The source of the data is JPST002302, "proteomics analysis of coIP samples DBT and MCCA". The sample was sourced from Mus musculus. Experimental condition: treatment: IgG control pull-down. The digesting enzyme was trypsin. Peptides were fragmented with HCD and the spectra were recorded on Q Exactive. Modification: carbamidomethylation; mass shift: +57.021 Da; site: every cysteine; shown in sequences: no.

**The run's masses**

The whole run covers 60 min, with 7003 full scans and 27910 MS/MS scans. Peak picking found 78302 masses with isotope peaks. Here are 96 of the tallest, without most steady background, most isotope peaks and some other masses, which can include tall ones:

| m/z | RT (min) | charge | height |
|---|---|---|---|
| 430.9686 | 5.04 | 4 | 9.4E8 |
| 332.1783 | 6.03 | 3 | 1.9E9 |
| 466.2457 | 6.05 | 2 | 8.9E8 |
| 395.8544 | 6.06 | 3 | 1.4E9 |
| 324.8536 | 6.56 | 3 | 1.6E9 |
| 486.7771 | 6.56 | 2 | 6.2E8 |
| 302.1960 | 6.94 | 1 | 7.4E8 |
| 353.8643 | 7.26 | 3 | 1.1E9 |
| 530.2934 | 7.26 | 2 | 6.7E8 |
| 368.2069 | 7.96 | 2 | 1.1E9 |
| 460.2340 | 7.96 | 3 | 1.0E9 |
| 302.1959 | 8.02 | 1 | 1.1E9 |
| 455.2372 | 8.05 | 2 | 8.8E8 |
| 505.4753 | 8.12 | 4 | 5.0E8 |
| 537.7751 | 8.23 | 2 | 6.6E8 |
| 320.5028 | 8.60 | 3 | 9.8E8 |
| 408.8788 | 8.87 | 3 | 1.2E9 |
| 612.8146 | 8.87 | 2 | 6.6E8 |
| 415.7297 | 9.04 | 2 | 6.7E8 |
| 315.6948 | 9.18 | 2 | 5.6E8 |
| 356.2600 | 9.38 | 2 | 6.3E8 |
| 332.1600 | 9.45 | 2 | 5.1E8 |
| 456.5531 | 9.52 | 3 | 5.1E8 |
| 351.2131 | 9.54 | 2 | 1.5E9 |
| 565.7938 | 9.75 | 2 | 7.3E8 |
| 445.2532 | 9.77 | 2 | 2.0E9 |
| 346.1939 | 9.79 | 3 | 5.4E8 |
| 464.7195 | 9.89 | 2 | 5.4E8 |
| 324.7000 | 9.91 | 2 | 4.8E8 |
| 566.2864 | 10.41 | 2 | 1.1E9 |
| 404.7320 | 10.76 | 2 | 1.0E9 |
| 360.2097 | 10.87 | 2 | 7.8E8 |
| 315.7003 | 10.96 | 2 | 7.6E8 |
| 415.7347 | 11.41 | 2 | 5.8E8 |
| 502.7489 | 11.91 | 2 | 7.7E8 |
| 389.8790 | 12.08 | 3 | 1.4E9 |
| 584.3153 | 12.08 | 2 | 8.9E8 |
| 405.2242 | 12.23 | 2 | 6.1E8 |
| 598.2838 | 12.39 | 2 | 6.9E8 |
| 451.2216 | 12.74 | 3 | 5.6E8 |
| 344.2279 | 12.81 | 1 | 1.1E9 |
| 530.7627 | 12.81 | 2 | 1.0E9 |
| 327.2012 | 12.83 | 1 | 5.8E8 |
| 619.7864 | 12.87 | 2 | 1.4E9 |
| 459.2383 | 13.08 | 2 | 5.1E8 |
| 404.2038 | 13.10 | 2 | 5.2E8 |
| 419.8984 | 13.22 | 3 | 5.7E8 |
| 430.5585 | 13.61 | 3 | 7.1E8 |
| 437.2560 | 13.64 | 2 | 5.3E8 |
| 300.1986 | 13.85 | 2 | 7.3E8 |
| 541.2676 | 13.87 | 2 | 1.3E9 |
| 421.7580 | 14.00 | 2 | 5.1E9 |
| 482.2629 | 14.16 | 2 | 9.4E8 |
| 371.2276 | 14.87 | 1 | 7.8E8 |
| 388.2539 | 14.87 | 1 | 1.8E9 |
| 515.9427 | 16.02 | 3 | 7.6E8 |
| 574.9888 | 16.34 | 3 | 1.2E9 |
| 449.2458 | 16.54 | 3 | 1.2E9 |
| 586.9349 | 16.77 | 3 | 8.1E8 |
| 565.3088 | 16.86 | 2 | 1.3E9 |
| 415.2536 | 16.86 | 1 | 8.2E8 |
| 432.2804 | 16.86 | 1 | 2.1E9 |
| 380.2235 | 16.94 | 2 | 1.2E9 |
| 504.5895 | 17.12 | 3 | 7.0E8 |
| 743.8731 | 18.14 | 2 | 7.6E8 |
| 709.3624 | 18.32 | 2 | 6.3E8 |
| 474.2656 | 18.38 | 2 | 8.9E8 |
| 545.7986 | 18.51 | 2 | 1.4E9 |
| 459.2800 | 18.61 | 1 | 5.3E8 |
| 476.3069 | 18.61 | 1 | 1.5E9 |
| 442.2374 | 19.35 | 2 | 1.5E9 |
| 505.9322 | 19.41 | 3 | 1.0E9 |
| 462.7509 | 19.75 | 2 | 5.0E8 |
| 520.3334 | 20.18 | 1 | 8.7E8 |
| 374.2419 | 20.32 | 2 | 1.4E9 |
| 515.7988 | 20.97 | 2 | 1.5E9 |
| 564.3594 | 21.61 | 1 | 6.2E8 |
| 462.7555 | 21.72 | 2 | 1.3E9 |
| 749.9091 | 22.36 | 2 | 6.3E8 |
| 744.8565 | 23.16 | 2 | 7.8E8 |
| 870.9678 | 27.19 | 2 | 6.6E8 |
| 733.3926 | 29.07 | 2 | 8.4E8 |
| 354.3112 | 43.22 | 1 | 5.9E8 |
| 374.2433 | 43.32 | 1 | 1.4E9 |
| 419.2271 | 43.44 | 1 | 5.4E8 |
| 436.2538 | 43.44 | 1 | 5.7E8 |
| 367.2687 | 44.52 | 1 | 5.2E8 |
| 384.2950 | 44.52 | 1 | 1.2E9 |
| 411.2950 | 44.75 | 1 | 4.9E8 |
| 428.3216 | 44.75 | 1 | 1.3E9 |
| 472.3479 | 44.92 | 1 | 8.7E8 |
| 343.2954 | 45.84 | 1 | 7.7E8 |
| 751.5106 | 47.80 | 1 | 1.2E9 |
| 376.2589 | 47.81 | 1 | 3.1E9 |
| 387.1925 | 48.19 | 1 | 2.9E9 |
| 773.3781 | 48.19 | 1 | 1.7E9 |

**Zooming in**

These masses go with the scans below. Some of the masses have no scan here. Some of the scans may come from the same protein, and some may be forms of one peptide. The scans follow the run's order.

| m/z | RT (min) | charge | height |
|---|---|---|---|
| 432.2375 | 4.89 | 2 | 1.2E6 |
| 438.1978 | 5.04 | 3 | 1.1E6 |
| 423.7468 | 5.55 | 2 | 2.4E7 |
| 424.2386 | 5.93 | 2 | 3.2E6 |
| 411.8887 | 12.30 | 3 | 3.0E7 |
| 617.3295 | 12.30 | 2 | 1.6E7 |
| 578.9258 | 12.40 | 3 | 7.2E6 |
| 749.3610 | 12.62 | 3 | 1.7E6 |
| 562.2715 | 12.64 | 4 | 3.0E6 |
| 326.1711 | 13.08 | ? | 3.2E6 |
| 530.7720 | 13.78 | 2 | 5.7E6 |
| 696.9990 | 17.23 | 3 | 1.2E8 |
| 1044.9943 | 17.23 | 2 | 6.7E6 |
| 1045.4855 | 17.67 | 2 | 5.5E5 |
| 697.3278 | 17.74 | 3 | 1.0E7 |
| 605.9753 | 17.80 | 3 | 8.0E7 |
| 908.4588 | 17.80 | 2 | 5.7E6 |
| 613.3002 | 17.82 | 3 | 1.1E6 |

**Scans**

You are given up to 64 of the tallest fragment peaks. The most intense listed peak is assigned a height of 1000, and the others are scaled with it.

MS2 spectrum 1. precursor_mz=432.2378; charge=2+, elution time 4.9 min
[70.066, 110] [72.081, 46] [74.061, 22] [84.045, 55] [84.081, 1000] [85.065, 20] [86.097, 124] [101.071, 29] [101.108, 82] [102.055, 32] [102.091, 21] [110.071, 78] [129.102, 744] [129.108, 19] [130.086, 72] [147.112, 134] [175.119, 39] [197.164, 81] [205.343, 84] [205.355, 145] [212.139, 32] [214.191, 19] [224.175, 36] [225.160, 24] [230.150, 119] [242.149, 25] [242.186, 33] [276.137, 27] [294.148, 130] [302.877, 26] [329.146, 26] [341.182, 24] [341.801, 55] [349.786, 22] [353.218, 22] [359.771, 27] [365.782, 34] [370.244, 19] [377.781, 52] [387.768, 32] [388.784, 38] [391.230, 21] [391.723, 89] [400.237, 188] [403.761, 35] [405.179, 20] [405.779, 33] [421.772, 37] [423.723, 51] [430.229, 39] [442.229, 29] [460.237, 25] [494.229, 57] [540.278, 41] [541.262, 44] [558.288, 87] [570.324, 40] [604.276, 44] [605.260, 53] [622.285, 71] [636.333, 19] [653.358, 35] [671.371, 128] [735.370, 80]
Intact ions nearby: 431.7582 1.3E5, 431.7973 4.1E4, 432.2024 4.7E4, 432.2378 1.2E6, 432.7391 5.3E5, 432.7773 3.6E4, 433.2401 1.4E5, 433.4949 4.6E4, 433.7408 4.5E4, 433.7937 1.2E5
Ranking:
1) KLQAQ[+0.9840]M[+15.9949]K: 0.98
What each peak is: 84.081: imm. K-NH3; 129.102: y1-H2O; 400.237: prec-CH4SO++; 147.112: y1; 294.148: y2; 671.371: y6-CH4SO; 86.097: imm. L/I; 230.150: y2-CH4SO; 558.288: y5-CH4SO; 101.108: a1; 735.370: y6; 130.086: y1-NH3; 622.285: y5; 494.229: y4; 84.045: imm. Q-NH3; 605.260: y5-NH3; 423.723: prec-NH3++; 570.324: b5; 430.229: y4-CH4SO; 224.175: b2-H2O; 653.358: b6-CH4SO; 242.186: b2; 212.139: b4-H2O++; 101.071: imm. Q; 442.229: internal LQAQ[+0.9840]; 276.137: y2-H2O; 329.146: internal QAQ[+0.9840]; 225.160: b2-NH3; 353.218: b3-NH3; 405.179: y3-H2O; 214.191: a2; 370.244: b3

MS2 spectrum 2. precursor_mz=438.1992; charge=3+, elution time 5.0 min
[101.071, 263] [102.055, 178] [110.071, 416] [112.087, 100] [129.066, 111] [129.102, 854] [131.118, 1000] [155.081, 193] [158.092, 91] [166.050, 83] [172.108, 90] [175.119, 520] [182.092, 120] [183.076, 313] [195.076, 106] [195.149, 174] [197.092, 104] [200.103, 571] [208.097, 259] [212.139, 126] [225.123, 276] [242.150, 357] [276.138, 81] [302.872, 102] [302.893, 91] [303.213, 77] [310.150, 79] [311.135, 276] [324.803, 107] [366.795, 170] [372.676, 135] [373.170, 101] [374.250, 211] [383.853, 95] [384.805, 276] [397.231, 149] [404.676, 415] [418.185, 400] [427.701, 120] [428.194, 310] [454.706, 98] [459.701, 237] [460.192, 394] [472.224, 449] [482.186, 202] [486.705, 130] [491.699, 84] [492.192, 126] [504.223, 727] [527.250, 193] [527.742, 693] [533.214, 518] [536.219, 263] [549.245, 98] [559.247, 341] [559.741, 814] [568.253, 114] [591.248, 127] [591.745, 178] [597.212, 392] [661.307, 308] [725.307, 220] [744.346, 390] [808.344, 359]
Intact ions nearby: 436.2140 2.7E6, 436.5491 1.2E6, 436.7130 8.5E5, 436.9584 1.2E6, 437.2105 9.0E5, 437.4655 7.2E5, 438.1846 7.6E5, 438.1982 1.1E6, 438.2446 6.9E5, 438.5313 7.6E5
Ranking:
1) LQAQM[+15.9949]KDCM[+15.9949]R: 0.99
What each peak is: 504.223: y8-CH4SO++; 175.119: y1; 533.214: y4-CH4SO; 418.185: y3-CH4SO; 597.212: y4; 808.344: y6-CH4SO; 242.150: b2; 661.307: y5-CH4SO; 225.123: b2-NH3; 536.219: y8++; 101.071: imm. Q; 725.307: y5; 482.186: y3; 591.745: y9-H2O++ isotope; 591.248: y9-H2O++; 492.192: y7-NH3++; 112.087: imm. R-NH3; 158.092: y1-NH3; 491.699: y7-H2O++

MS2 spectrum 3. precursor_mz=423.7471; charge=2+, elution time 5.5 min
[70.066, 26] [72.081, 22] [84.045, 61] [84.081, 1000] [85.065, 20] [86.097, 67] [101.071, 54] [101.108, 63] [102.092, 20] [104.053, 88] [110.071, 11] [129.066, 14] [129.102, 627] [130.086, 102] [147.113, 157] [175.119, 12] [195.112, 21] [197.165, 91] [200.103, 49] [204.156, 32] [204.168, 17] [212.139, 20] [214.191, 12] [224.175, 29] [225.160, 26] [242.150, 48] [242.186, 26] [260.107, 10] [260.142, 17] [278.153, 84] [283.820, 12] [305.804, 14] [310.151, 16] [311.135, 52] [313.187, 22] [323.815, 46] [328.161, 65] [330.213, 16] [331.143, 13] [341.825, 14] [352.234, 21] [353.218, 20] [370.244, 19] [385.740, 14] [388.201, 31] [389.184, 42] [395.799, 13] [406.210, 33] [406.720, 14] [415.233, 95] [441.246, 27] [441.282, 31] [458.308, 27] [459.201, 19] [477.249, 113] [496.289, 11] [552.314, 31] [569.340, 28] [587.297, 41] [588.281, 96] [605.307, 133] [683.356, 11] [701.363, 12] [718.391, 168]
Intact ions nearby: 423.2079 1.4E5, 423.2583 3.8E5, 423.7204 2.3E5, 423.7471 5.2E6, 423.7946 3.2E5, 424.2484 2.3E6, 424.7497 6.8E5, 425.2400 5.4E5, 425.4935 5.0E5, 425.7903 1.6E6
Relative to scan 1, this peptide measures about 16.98 Da lighter. The peaks in common include scan 1's b2, b3 and y1. Moved by the same mass: that scan's y4 to 477.249, y5 to 605.307, y6 to 718.391.
Ranking:
1) KLQAQMK: 0.99
What each peak is: 84.081: imm. K-NH3; 129.102: y1-H2O; 718.391: y6; 147.113: y1; 605.307: y5; 477.249: y4; 130.086: y1-NH3; 588.281: y5-NH3; 415.233: prec-NH3++; 104.053: imm. M; 278.153: y2; 86.097: imm. L/I; 328.161: internal QAQ; 101.108: a1; 84.045: imm. Q-NH3; 101.071: imm. Q; 389.184: y3-NH3; 406.210: y3; 441.282: b4; 388.201: y3-H2O; 552.314: b5-NH3; 224.175: b2-H2O; 569.340: b5; 441.246: internal LQAQ; 242.186: b2; 225.160: b2-NH3; 313.187: internal LQA; 352.234: b3-H2O; 353.218: b3-NH3; 212.139: b4-H2O++; 370.244: b3; 459.201: internal QAQM; 260.142: y2-H2O; 331.143: internal AQM; 214.191: a2; 701.363: y6-NH3; 683.356: b6-NH3

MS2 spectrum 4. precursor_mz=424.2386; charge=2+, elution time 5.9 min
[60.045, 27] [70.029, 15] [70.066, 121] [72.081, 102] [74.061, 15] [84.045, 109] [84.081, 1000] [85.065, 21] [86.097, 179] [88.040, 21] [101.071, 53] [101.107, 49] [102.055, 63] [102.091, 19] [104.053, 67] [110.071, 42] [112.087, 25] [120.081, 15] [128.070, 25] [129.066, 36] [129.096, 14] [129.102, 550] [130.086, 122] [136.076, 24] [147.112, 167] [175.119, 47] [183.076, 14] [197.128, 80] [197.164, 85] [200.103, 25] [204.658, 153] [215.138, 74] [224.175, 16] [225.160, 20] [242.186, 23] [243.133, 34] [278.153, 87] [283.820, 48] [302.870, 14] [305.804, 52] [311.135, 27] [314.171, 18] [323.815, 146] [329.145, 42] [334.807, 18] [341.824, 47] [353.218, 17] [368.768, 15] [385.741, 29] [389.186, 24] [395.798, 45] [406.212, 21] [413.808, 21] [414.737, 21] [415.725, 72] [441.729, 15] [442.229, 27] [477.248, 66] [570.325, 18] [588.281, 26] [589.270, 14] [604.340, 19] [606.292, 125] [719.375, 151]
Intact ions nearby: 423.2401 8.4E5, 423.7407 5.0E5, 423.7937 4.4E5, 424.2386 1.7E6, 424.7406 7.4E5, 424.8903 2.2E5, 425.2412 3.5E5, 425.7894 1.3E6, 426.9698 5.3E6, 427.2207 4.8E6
Against scan 3, the neutral mass is about 0.98 Da heavier. Shared peaks include that scan's b2, y1, y2, y3 and y4. Moved by the same mass: that scan's b5 to 570.325, y5 to 606.292, y6 to 719.375.
Ranking:
1) KLQ[+0.9840]AQMK: 0.99
What each peak is: 84.081: imm. K-NH3; 129.102: y1-H2O; 86.097: imm. L/I; 147.112: y1; 719.375: y6; 606.292: y5; 130.086: y1-NH3; 84.045: imm. Q-NH3; 278.153: y2; 415.725: prec-NH3++; 104.053: imm. M; 477.248: y4; 101.071: imm. Q; 101.107: a1; 329.145: internal Q[+0.9840]AQ; 442.229: internal LQ[+0.9840]AQ; 389.186: y3-NH3; 242.186: b2; 406.212: y3; 225.160: b2-NH3; 570.325: b5; 314.171: internal LQ[+0.9840]A; 353.218: b3-H2O; 224.175: b2-H2O; 589.270: y5-NH3

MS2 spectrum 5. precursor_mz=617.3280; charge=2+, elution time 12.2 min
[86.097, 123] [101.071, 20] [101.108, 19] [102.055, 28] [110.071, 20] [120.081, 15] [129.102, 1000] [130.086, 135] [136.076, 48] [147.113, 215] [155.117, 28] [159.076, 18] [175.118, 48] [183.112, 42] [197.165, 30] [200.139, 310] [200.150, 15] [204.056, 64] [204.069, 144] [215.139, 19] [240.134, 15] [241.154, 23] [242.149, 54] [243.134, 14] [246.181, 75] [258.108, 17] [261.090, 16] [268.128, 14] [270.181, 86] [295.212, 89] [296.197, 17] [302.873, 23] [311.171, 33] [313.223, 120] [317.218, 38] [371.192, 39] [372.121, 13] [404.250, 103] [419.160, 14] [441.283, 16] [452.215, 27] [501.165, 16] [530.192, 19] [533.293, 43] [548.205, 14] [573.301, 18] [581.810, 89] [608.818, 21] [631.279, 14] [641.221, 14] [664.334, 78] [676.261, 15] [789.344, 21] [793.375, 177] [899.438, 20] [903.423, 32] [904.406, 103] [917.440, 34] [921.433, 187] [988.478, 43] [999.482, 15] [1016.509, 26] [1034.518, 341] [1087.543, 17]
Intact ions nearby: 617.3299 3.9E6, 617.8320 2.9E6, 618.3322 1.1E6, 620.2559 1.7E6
Ranking:
1) AKLQEMESAVK: 0.99
What each peak is: 129.102: y1-H2O; 1034.518: y9; 200.139: b2; 147.113: y1; 921.433: y8; 793.375: y7; 130.086: y1-NH3; 86.097: imm. L/I; 313.223: b3; 904.406: y8-NH3; 404.250: y4; 581.810: y10++; 295.212: b3-H2O; 664.334: y6; 246.181: y2; 242.149: internal LQ; 988.478: b9; 533.293: y5; 183.112: b2-NH3; 371.192: internal LQE; 317.218: y3; 917.440: b8; 903.423: y8-H2O; 102.055: imm. E; 452.215: y8-H2O++; 1016.509: y9-H2O; 608.818: prec-NH3++; 101.071: imm. Q; 101.108: imm. K; 159.076: internal SA; 573.301: y10-NH3++; 296.197: b3-NH3; 258.108: internal QE; 1087.543: b10; 441.283: b4; 261.090: internal EM; 419.160: internal MESA

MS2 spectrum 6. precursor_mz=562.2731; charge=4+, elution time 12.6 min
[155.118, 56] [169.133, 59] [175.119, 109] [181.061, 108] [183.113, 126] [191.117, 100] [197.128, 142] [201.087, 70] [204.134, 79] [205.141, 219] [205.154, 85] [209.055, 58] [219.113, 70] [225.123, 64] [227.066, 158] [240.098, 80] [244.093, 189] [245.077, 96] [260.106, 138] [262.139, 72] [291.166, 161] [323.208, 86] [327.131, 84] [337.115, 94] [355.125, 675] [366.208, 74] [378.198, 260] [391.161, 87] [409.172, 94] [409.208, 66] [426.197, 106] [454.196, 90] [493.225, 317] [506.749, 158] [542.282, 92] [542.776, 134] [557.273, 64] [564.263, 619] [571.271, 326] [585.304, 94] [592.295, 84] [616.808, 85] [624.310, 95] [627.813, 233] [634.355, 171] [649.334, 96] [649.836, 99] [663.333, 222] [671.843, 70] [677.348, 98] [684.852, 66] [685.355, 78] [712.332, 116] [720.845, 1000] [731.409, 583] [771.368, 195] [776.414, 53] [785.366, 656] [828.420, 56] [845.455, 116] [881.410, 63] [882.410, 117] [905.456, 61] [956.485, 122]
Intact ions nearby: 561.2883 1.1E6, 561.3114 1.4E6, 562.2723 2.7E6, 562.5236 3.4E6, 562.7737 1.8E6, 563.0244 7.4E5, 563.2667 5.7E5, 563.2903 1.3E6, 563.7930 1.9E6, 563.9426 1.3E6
Ranking:
1) RQAQQERDELADEIAN[+0.9840]SSGK: 0.99
What each peak is: 720.845: b12++; 785.366: b13++; 564.263: y6; 571.271: b9++; 493.225: y5; 378.198: y4; 627.813: b10++; 663.333: b11++; 291.166: y3; 227.066: internal DE-H2O; 506.749: b8++; 712.332: b12-NH3++; 677.348: y7; 245.077: internal DE; 204.134: y2

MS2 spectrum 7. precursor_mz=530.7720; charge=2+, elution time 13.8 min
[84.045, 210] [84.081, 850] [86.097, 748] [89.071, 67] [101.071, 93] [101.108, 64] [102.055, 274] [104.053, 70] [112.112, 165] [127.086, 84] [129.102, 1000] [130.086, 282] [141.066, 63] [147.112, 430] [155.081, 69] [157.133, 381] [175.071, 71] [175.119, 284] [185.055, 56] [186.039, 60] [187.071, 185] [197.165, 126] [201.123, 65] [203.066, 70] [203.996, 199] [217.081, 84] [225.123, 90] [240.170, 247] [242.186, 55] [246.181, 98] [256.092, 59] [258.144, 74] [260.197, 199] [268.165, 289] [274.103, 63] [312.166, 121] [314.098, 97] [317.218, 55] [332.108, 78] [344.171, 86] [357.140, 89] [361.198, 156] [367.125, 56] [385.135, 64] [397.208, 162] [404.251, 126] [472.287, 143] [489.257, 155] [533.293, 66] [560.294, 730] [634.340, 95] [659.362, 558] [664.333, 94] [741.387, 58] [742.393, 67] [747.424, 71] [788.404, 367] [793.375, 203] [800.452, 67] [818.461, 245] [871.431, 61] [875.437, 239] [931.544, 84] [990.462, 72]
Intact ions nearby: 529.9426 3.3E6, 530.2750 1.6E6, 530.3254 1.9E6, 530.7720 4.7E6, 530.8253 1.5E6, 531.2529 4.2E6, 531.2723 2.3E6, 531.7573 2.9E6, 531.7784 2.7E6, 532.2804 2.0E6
Relative to scan 5, this peptide measures about 173.11 Da lighter. Shared peaks include scan 5's y1, y2, y3, y4, y5, y6 and y7. Moved by the same mass: that scan's b4 to 268.165 (b2 here).
Ranking:
1) [+26.0157]-LQEMESAVK: 0.90
What each peak is: 129.102: y1-H2O; 84.081: imm. K-NH3; 86.097: imm. L/I; 147.112: y1; 268.165: b2; 130.086: y1-NH3; 102.055: imm. E; 240.170: a2; 84.045: imm. E-H2O; 793.375: y7; 112.112: a1; 397.208: b3; 404.251: y4; 246.181: y2; 664.333: y6; 101.071: imm. Q; 258.144: y5-H2O++; 104.053: imm. M; 533.293: y5; 101.108: imm. K; 317.218: y3

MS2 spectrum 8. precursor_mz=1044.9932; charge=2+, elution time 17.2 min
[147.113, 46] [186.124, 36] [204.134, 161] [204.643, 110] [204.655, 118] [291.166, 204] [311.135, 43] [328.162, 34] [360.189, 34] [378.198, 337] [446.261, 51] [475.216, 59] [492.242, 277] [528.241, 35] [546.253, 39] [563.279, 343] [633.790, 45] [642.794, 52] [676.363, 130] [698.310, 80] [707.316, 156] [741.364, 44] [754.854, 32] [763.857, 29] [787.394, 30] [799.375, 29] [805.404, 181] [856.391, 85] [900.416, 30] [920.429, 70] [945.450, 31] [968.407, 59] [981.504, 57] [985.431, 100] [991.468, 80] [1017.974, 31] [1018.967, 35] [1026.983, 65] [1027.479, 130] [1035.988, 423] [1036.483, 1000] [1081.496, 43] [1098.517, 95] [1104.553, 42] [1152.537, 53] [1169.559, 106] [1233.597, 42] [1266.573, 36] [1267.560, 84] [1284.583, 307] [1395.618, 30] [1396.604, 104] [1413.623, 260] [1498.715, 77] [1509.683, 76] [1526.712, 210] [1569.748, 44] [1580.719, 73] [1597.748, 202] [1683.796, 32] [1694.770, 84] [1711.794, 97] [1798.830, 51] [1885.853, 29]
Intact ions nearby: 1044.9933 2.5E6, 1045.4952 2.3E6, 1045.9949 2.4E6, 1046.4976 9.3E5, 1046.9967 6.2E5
Relative to scan 6, the neutral mass is about 157.09 Da lighter. Shared peaks include scan 6's y2, y3 and y4.
Ranking:
1) QAQQERDELADEIANSSGK: 0.99
What each peak is: 1036.483: prec-NH3++; 1035.988: prec-H2O++; 563.279: y6; 378.198: y4; 1284.583: b11; 492.242: y5; 1413.623: b12; 1526.712: b13; 291.166: y3; 1597.748: b14; 805.404: y8; 204.134: y2; 707.316: b12++; 676.363: y7; 1169.559: b10; 1396.604: b12-NH3; 985.431: b8; 1711.794: b15; 1098.517: b9; 856.391: b7; 1694.770: b15-NH3; 1267.560: b11-NH3; 991.468: y10; 698.310: b12-H2O++; 1498.715: a13; 1509.683: b13-NH3; 1580.719: b14-NH3; 920.429: y9; 968.407: b8-NH3; 475.216: y5-NH3; 1152.537: b10-NH3; 642.794: b11++; 1798.830: b16; 147.113: y1; 633.790: b11-H2O++; 1569.748: a14; 741.364: b6; 311.135: b3-NH3; 1081.496: b9-NH3; 1104.553: y11; 1233.597: y12; 546.253: y6-NH3; 1266.573: b11-H2O; 186.124: y2-H2O; 328.162: b3; 360.189: y4-H2O; 754.854: b13-H2O++; 1683.796: a15; 945.450: y17++; 1395.618: b12-H2O; 787.394: y8-H2O; 799.375: b14++; 1885.853: b17; 763.857: b13++

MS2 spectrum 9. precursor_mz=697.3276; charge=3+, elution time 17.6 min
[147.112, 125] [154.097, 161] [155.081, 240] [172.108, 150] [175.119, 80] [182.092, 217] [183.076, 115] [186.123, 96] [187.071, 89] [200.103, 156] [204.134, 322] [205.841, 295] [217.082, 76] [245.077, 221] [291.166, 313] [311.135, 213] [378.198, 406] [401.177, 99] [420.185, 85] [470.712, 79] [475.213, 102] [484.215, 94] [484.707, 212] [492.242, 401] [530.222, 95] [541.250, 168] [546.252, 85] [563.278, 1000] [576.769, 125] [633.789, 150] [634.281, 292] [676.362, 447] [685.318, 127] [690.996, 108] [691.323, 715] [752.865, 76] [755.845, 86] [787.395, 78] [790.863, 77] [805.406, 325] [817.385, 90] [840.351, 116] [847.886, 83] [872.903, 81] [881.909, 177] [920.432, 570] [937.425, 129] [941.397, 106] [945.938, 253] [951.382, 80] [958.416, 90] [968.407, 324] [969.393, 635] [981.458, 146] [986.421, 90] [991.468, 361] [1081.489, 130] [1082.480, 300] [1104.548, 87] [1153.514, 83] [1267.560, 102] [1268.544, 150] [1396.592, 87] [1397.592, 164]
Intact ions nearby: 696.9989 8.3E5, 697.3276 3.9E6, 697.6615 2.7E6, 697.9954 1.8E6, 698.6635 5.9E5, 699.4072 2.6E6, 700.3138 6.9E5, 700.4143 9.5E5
Compared with scan 8, the neutral mass is about 0.99 Da heavier. Shared peaks include that scan's y4, y5, y6, y7, y8, y9, y10 and y11. Shifted by that mass, divided by the ion's charge: that scan's b8 to 986.421, y17++ to 945.938.
Ranking:
1) QAQQ[+0.9840]ERDELADEIANSSGK: 0.95
What each peak is: 563.278: y6; 691.323: prec-H2O+++; 969.393: b8-NH3; 920.432: y9; 676.362: y7; 378.198: y4; 492.242: y5; 991.468: y10; 805.406: y8; 968.407: b8-H2O; 204.134: y2; 291.166: y3; 1082.480: b9-NH3; 634.281: b11-H2O++; 945.938: y17++; 245.077: internal DE; 182.092: b2-H2O; 311.135: b3-NH3; 484.707: b8-H2O++; 881.909: y16++; 541.250: b9-H2O++; 1397.592: b12-NH3; 200.103: b2; 172.108: a2; 1268.544: b11-NH3; 981.458: y18++; 1081.489: b9-H2O; 937.425: y17-NH3++; 576.769: b10-H2O++; 147.112: y1; 840.351: b7-NH3; 183.076: b2-NH3; 1267.560: b11-H2O; 475.213: y5-NH3; 401.177: internal ERD; 186.123: y2-H2O; 530.222: internal Q[+0.9840]ERD; 958.416: a8; 986.421: b8; 817.385: y15++; 187.071: internal AD; 1396.592: b12-H2O; 1104.548: y11; 546.252: y6-NH3; 420.185: b7-H2O++; 847.886: b15-H2O++; 1153.514: b10-NH3; 872.903: y16-H2O++; 787.395: y8-H2O; 790.863: b14-H2O++; 752.865: y14++; 217.082: internal DE-CO

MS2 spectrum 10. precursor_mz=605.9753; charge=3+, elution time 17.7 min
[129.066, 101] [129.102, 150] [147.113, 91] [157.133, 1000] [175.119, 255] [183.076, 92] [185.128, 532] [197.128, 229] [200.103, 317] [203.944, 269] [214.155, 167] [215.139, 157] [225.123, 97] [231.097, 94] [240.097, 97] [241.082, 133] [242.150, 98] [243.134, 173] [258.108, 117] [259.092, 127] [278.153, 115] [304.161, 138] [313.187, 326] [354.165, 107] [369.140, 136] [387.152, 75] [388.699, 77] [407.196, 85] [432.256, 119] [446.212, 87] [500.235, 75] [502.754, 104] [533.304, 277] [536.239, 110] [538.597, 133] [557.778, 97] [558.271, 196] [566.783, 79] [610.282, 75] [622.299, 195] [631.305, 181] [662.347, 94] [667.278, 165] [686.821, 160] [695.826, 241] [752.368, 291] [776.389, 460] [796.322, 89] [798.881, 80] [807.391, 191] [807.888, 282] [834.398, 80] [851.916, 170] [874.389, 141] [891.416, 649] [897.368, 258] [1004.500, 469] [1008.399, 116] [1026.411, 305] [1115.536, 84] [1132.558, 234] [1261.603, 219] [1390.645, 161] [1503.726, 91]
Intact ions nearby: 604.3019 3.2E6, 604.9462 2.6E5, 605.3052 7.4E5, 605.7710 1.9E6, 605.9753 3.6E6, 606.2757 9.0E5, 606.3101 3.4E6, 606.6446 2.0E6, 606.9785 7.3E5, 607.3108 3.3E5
Ranking:
1) IAQLEEQLDNETKER: 0.99
What each peak is: 157.133: a2; 891.416: y7; 185.128: b2; 1004.500: y8; 776.389: y6; 313.187: b3; 200.103: internal AQ; 752.368: y12++; 807.888: y13-NH3++; 533.304: y4; 175.119: y1; 695.826: y11++; 1132.558: y9; 1261.603: y10; 558.271: y9-NH3++; 622.299: y10-H2O++; 807.391: y13-H2O++; 631.305: y10++; 243.134: internal LE; 851.916: y14++; 214.155: internal QL-CO; 1390.645: y11; 686.821: y11-H2O++; 215.139: internal LE-CO; 874.389: y7-NH3; 304.161: y2; 369.140: internal EEQ-H2O; 241.082: internal EE-H2O; 259.092: internal EE; 432.256: y3; 258.108: internal EQ; 502.754: y8++; 242.150: internal QL; 557.778: y9-H2O++; 225.123: internal LE-H2O; 240.097: internal EQ-H2O; 231.097: internal ET; 662.347: y5; 1503.726: y12; 446.212: y7++; 1115.536: y9-NH3; 566.783: y9++; 388.699: y6++; 387.152: internal EEQ; 500.235: internal QLEE

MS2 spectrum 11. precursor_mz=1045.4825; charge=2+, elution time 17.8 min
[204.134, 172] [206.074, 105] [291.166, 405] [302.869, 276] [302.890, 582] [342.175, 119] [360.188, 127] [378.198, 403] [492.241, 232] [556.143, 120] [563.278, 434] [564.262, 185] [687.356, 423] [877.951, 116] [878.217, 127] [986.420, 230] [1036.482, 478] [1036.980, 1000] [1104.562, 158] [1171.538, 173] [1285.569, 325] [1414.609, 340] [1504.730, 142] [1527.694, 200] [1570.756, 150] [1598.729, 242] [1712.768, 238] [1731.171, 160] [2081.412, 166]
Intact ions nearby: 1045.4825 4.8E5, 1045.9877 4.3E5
Ranking:
1) Q[+0.9840]AQQERDELADEIANSSGK: 0.45
2) QAQ[+0.9840]QERDELADEIANSSGK: 0.25
3) QAQQ[+0.9840]ERDELADEIANSSGK: 0.25
What each peak is (top candidate): 1036.980: prec-NH3++; 1036.482: prec-H2O++; 563.278: y6; 291.166: y3; 378.198: y4; 1414.609: b12; 1285.569: b11; 1598.729: b14; 1712.768: b15; 492.241: y5; 986.420: b8; 1527.694: b13; 204.134: y2; 1104.562: y11; 1504.730: y14; 360.188: y4-H2O

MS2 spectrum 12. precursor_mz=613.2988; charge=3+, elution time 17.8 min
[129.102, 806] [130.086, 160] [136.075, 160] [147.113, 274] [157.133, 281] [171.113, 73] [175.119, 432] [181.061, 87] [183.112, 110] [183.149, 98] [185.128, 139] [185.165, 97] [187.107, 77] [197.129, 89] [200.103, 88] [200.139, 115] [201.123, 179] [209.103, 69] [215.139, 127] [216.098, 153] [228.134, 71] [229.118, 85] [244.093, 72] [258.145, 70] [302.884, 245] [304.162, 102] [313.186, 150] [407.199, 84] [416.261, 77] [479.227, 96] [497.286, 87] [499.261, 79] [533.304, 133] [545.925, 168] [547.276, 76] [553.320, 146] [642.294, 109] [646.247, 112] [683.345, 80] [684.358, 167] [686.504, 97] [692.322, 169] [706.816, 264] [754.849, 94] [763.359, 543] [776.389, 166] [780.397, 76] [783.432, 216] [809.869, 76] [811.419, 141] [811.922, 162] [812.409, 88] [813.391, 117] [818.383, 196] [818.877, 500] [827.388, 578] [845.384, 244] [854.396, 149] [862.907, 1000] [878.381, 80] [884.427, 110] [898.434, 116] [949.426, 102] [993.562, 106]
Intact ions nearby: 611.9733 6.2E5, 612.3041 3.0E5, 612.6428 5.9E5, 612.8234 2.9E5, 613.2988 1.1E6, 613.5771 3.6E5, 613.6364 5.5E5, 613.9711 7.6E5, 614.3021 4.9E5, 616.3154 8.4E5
Against scan 10, the neutral mass is about 21.97 Da heavier. Recurring here: scan 10's b2, b3, y1, y2, y4 and y6. Shifted by that mass, divided by the ion's charge: that scan's y10++ to 642.294, y11++ to 706.816, y12++ to 763.359, y14++ to 862.907.
Ranking:
1) IAQLEEQLDNETKER with a sodium ion in place of a proton (+21.982 Da); the site is not settled: 0.90
What each peak is: 862.907: y14++; 827.388: y13++; 763.359: y12++; 818.877: y13-NH3++; 175.119: y1; 157.133: a2; 706.816: y11++; 818.383: y13-H2O++; 684.358: b6; 776.389: y6; 216.098: internal NE-CO; 313.186: b3; 854.396: y14-NH3++; 185.128: b2; 533.304: y4; 642.294: y10++; 304.162: y2; 754.849: y12-NH3++; 200.103: internal AQ; 812.409: b7; 244.093: internal NE; 258.145: internal KE

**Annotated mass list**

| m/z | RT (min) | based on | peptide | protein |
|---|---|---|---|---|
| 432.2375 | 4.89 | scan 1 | KLQAQ[+0.9840]M[+15.9949]K | Myh9 (or a close relative) |
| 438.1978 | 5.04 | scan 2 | LQAQM[+15.9949]KDCM[+15.9949]R | Myh9 |
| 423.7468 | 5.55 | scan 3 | KLQAQMK | Myh9 (or a close relative) |
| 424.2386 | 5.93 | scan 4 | KLQ[+0.9840]AQMK | Myh9 (or a close relative) |
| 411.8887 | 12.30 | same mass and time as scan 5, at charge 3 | AKLQEMESAVK | Myh9 |
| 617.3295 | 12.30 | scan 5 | AKLQEMESAVK | Myh9 |
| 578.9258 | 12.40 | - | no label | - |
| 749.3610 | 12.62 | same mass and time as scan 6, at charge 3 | RQAQQERDELADEIAN[+0.9840]SSGK | Myh9 |
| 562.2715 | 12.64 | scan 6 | RQAQQERDELADEIAN[+0.9840]SSGK | Myh9 |
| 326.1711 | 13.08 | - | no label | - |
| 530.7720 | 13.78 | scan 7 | [+26.0157]-LQEMESAVK | Myh9 |
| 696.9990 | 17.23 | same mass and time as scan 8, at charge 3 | QAQQERDELADEIANSSGK | Myh9 |
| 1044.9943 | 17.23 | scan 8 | QAQQERDELADEIANSSGK | Myh9 |
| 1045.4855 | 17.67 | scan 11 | Q[+0.9840]AQQERDELADEIANSSGK (site uncertain) | Myh9 |
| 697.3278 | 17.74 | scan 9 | QAQQ[+0.9840]ERDELADEIANSSGK | Myh9 |
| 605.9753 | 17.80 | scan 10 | IAQLEEQLDNETKER | Myh9 |
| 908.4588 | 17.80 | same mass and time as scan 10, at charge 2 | IAQLEEQLDNETKER | Myh9 |
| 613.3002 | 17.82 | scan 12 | IAQLEEQLDNETKER with a sodium ion in place of a proton (+21.982 Da) (unlocalised) | Myh9 |

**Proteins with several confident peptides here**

- Scans 1, 2, 3, 4, 5, 6, 7, 8, 9, 10, 11 and 12: 7 peptides of Myosin-9 (Myh9, Q8VDD5). These scans cover residues 1642-1652, 1697-1716, 1792-1802 and 1816-1830 of its 1960 residues. 1 of the peptides could also come from a close relative.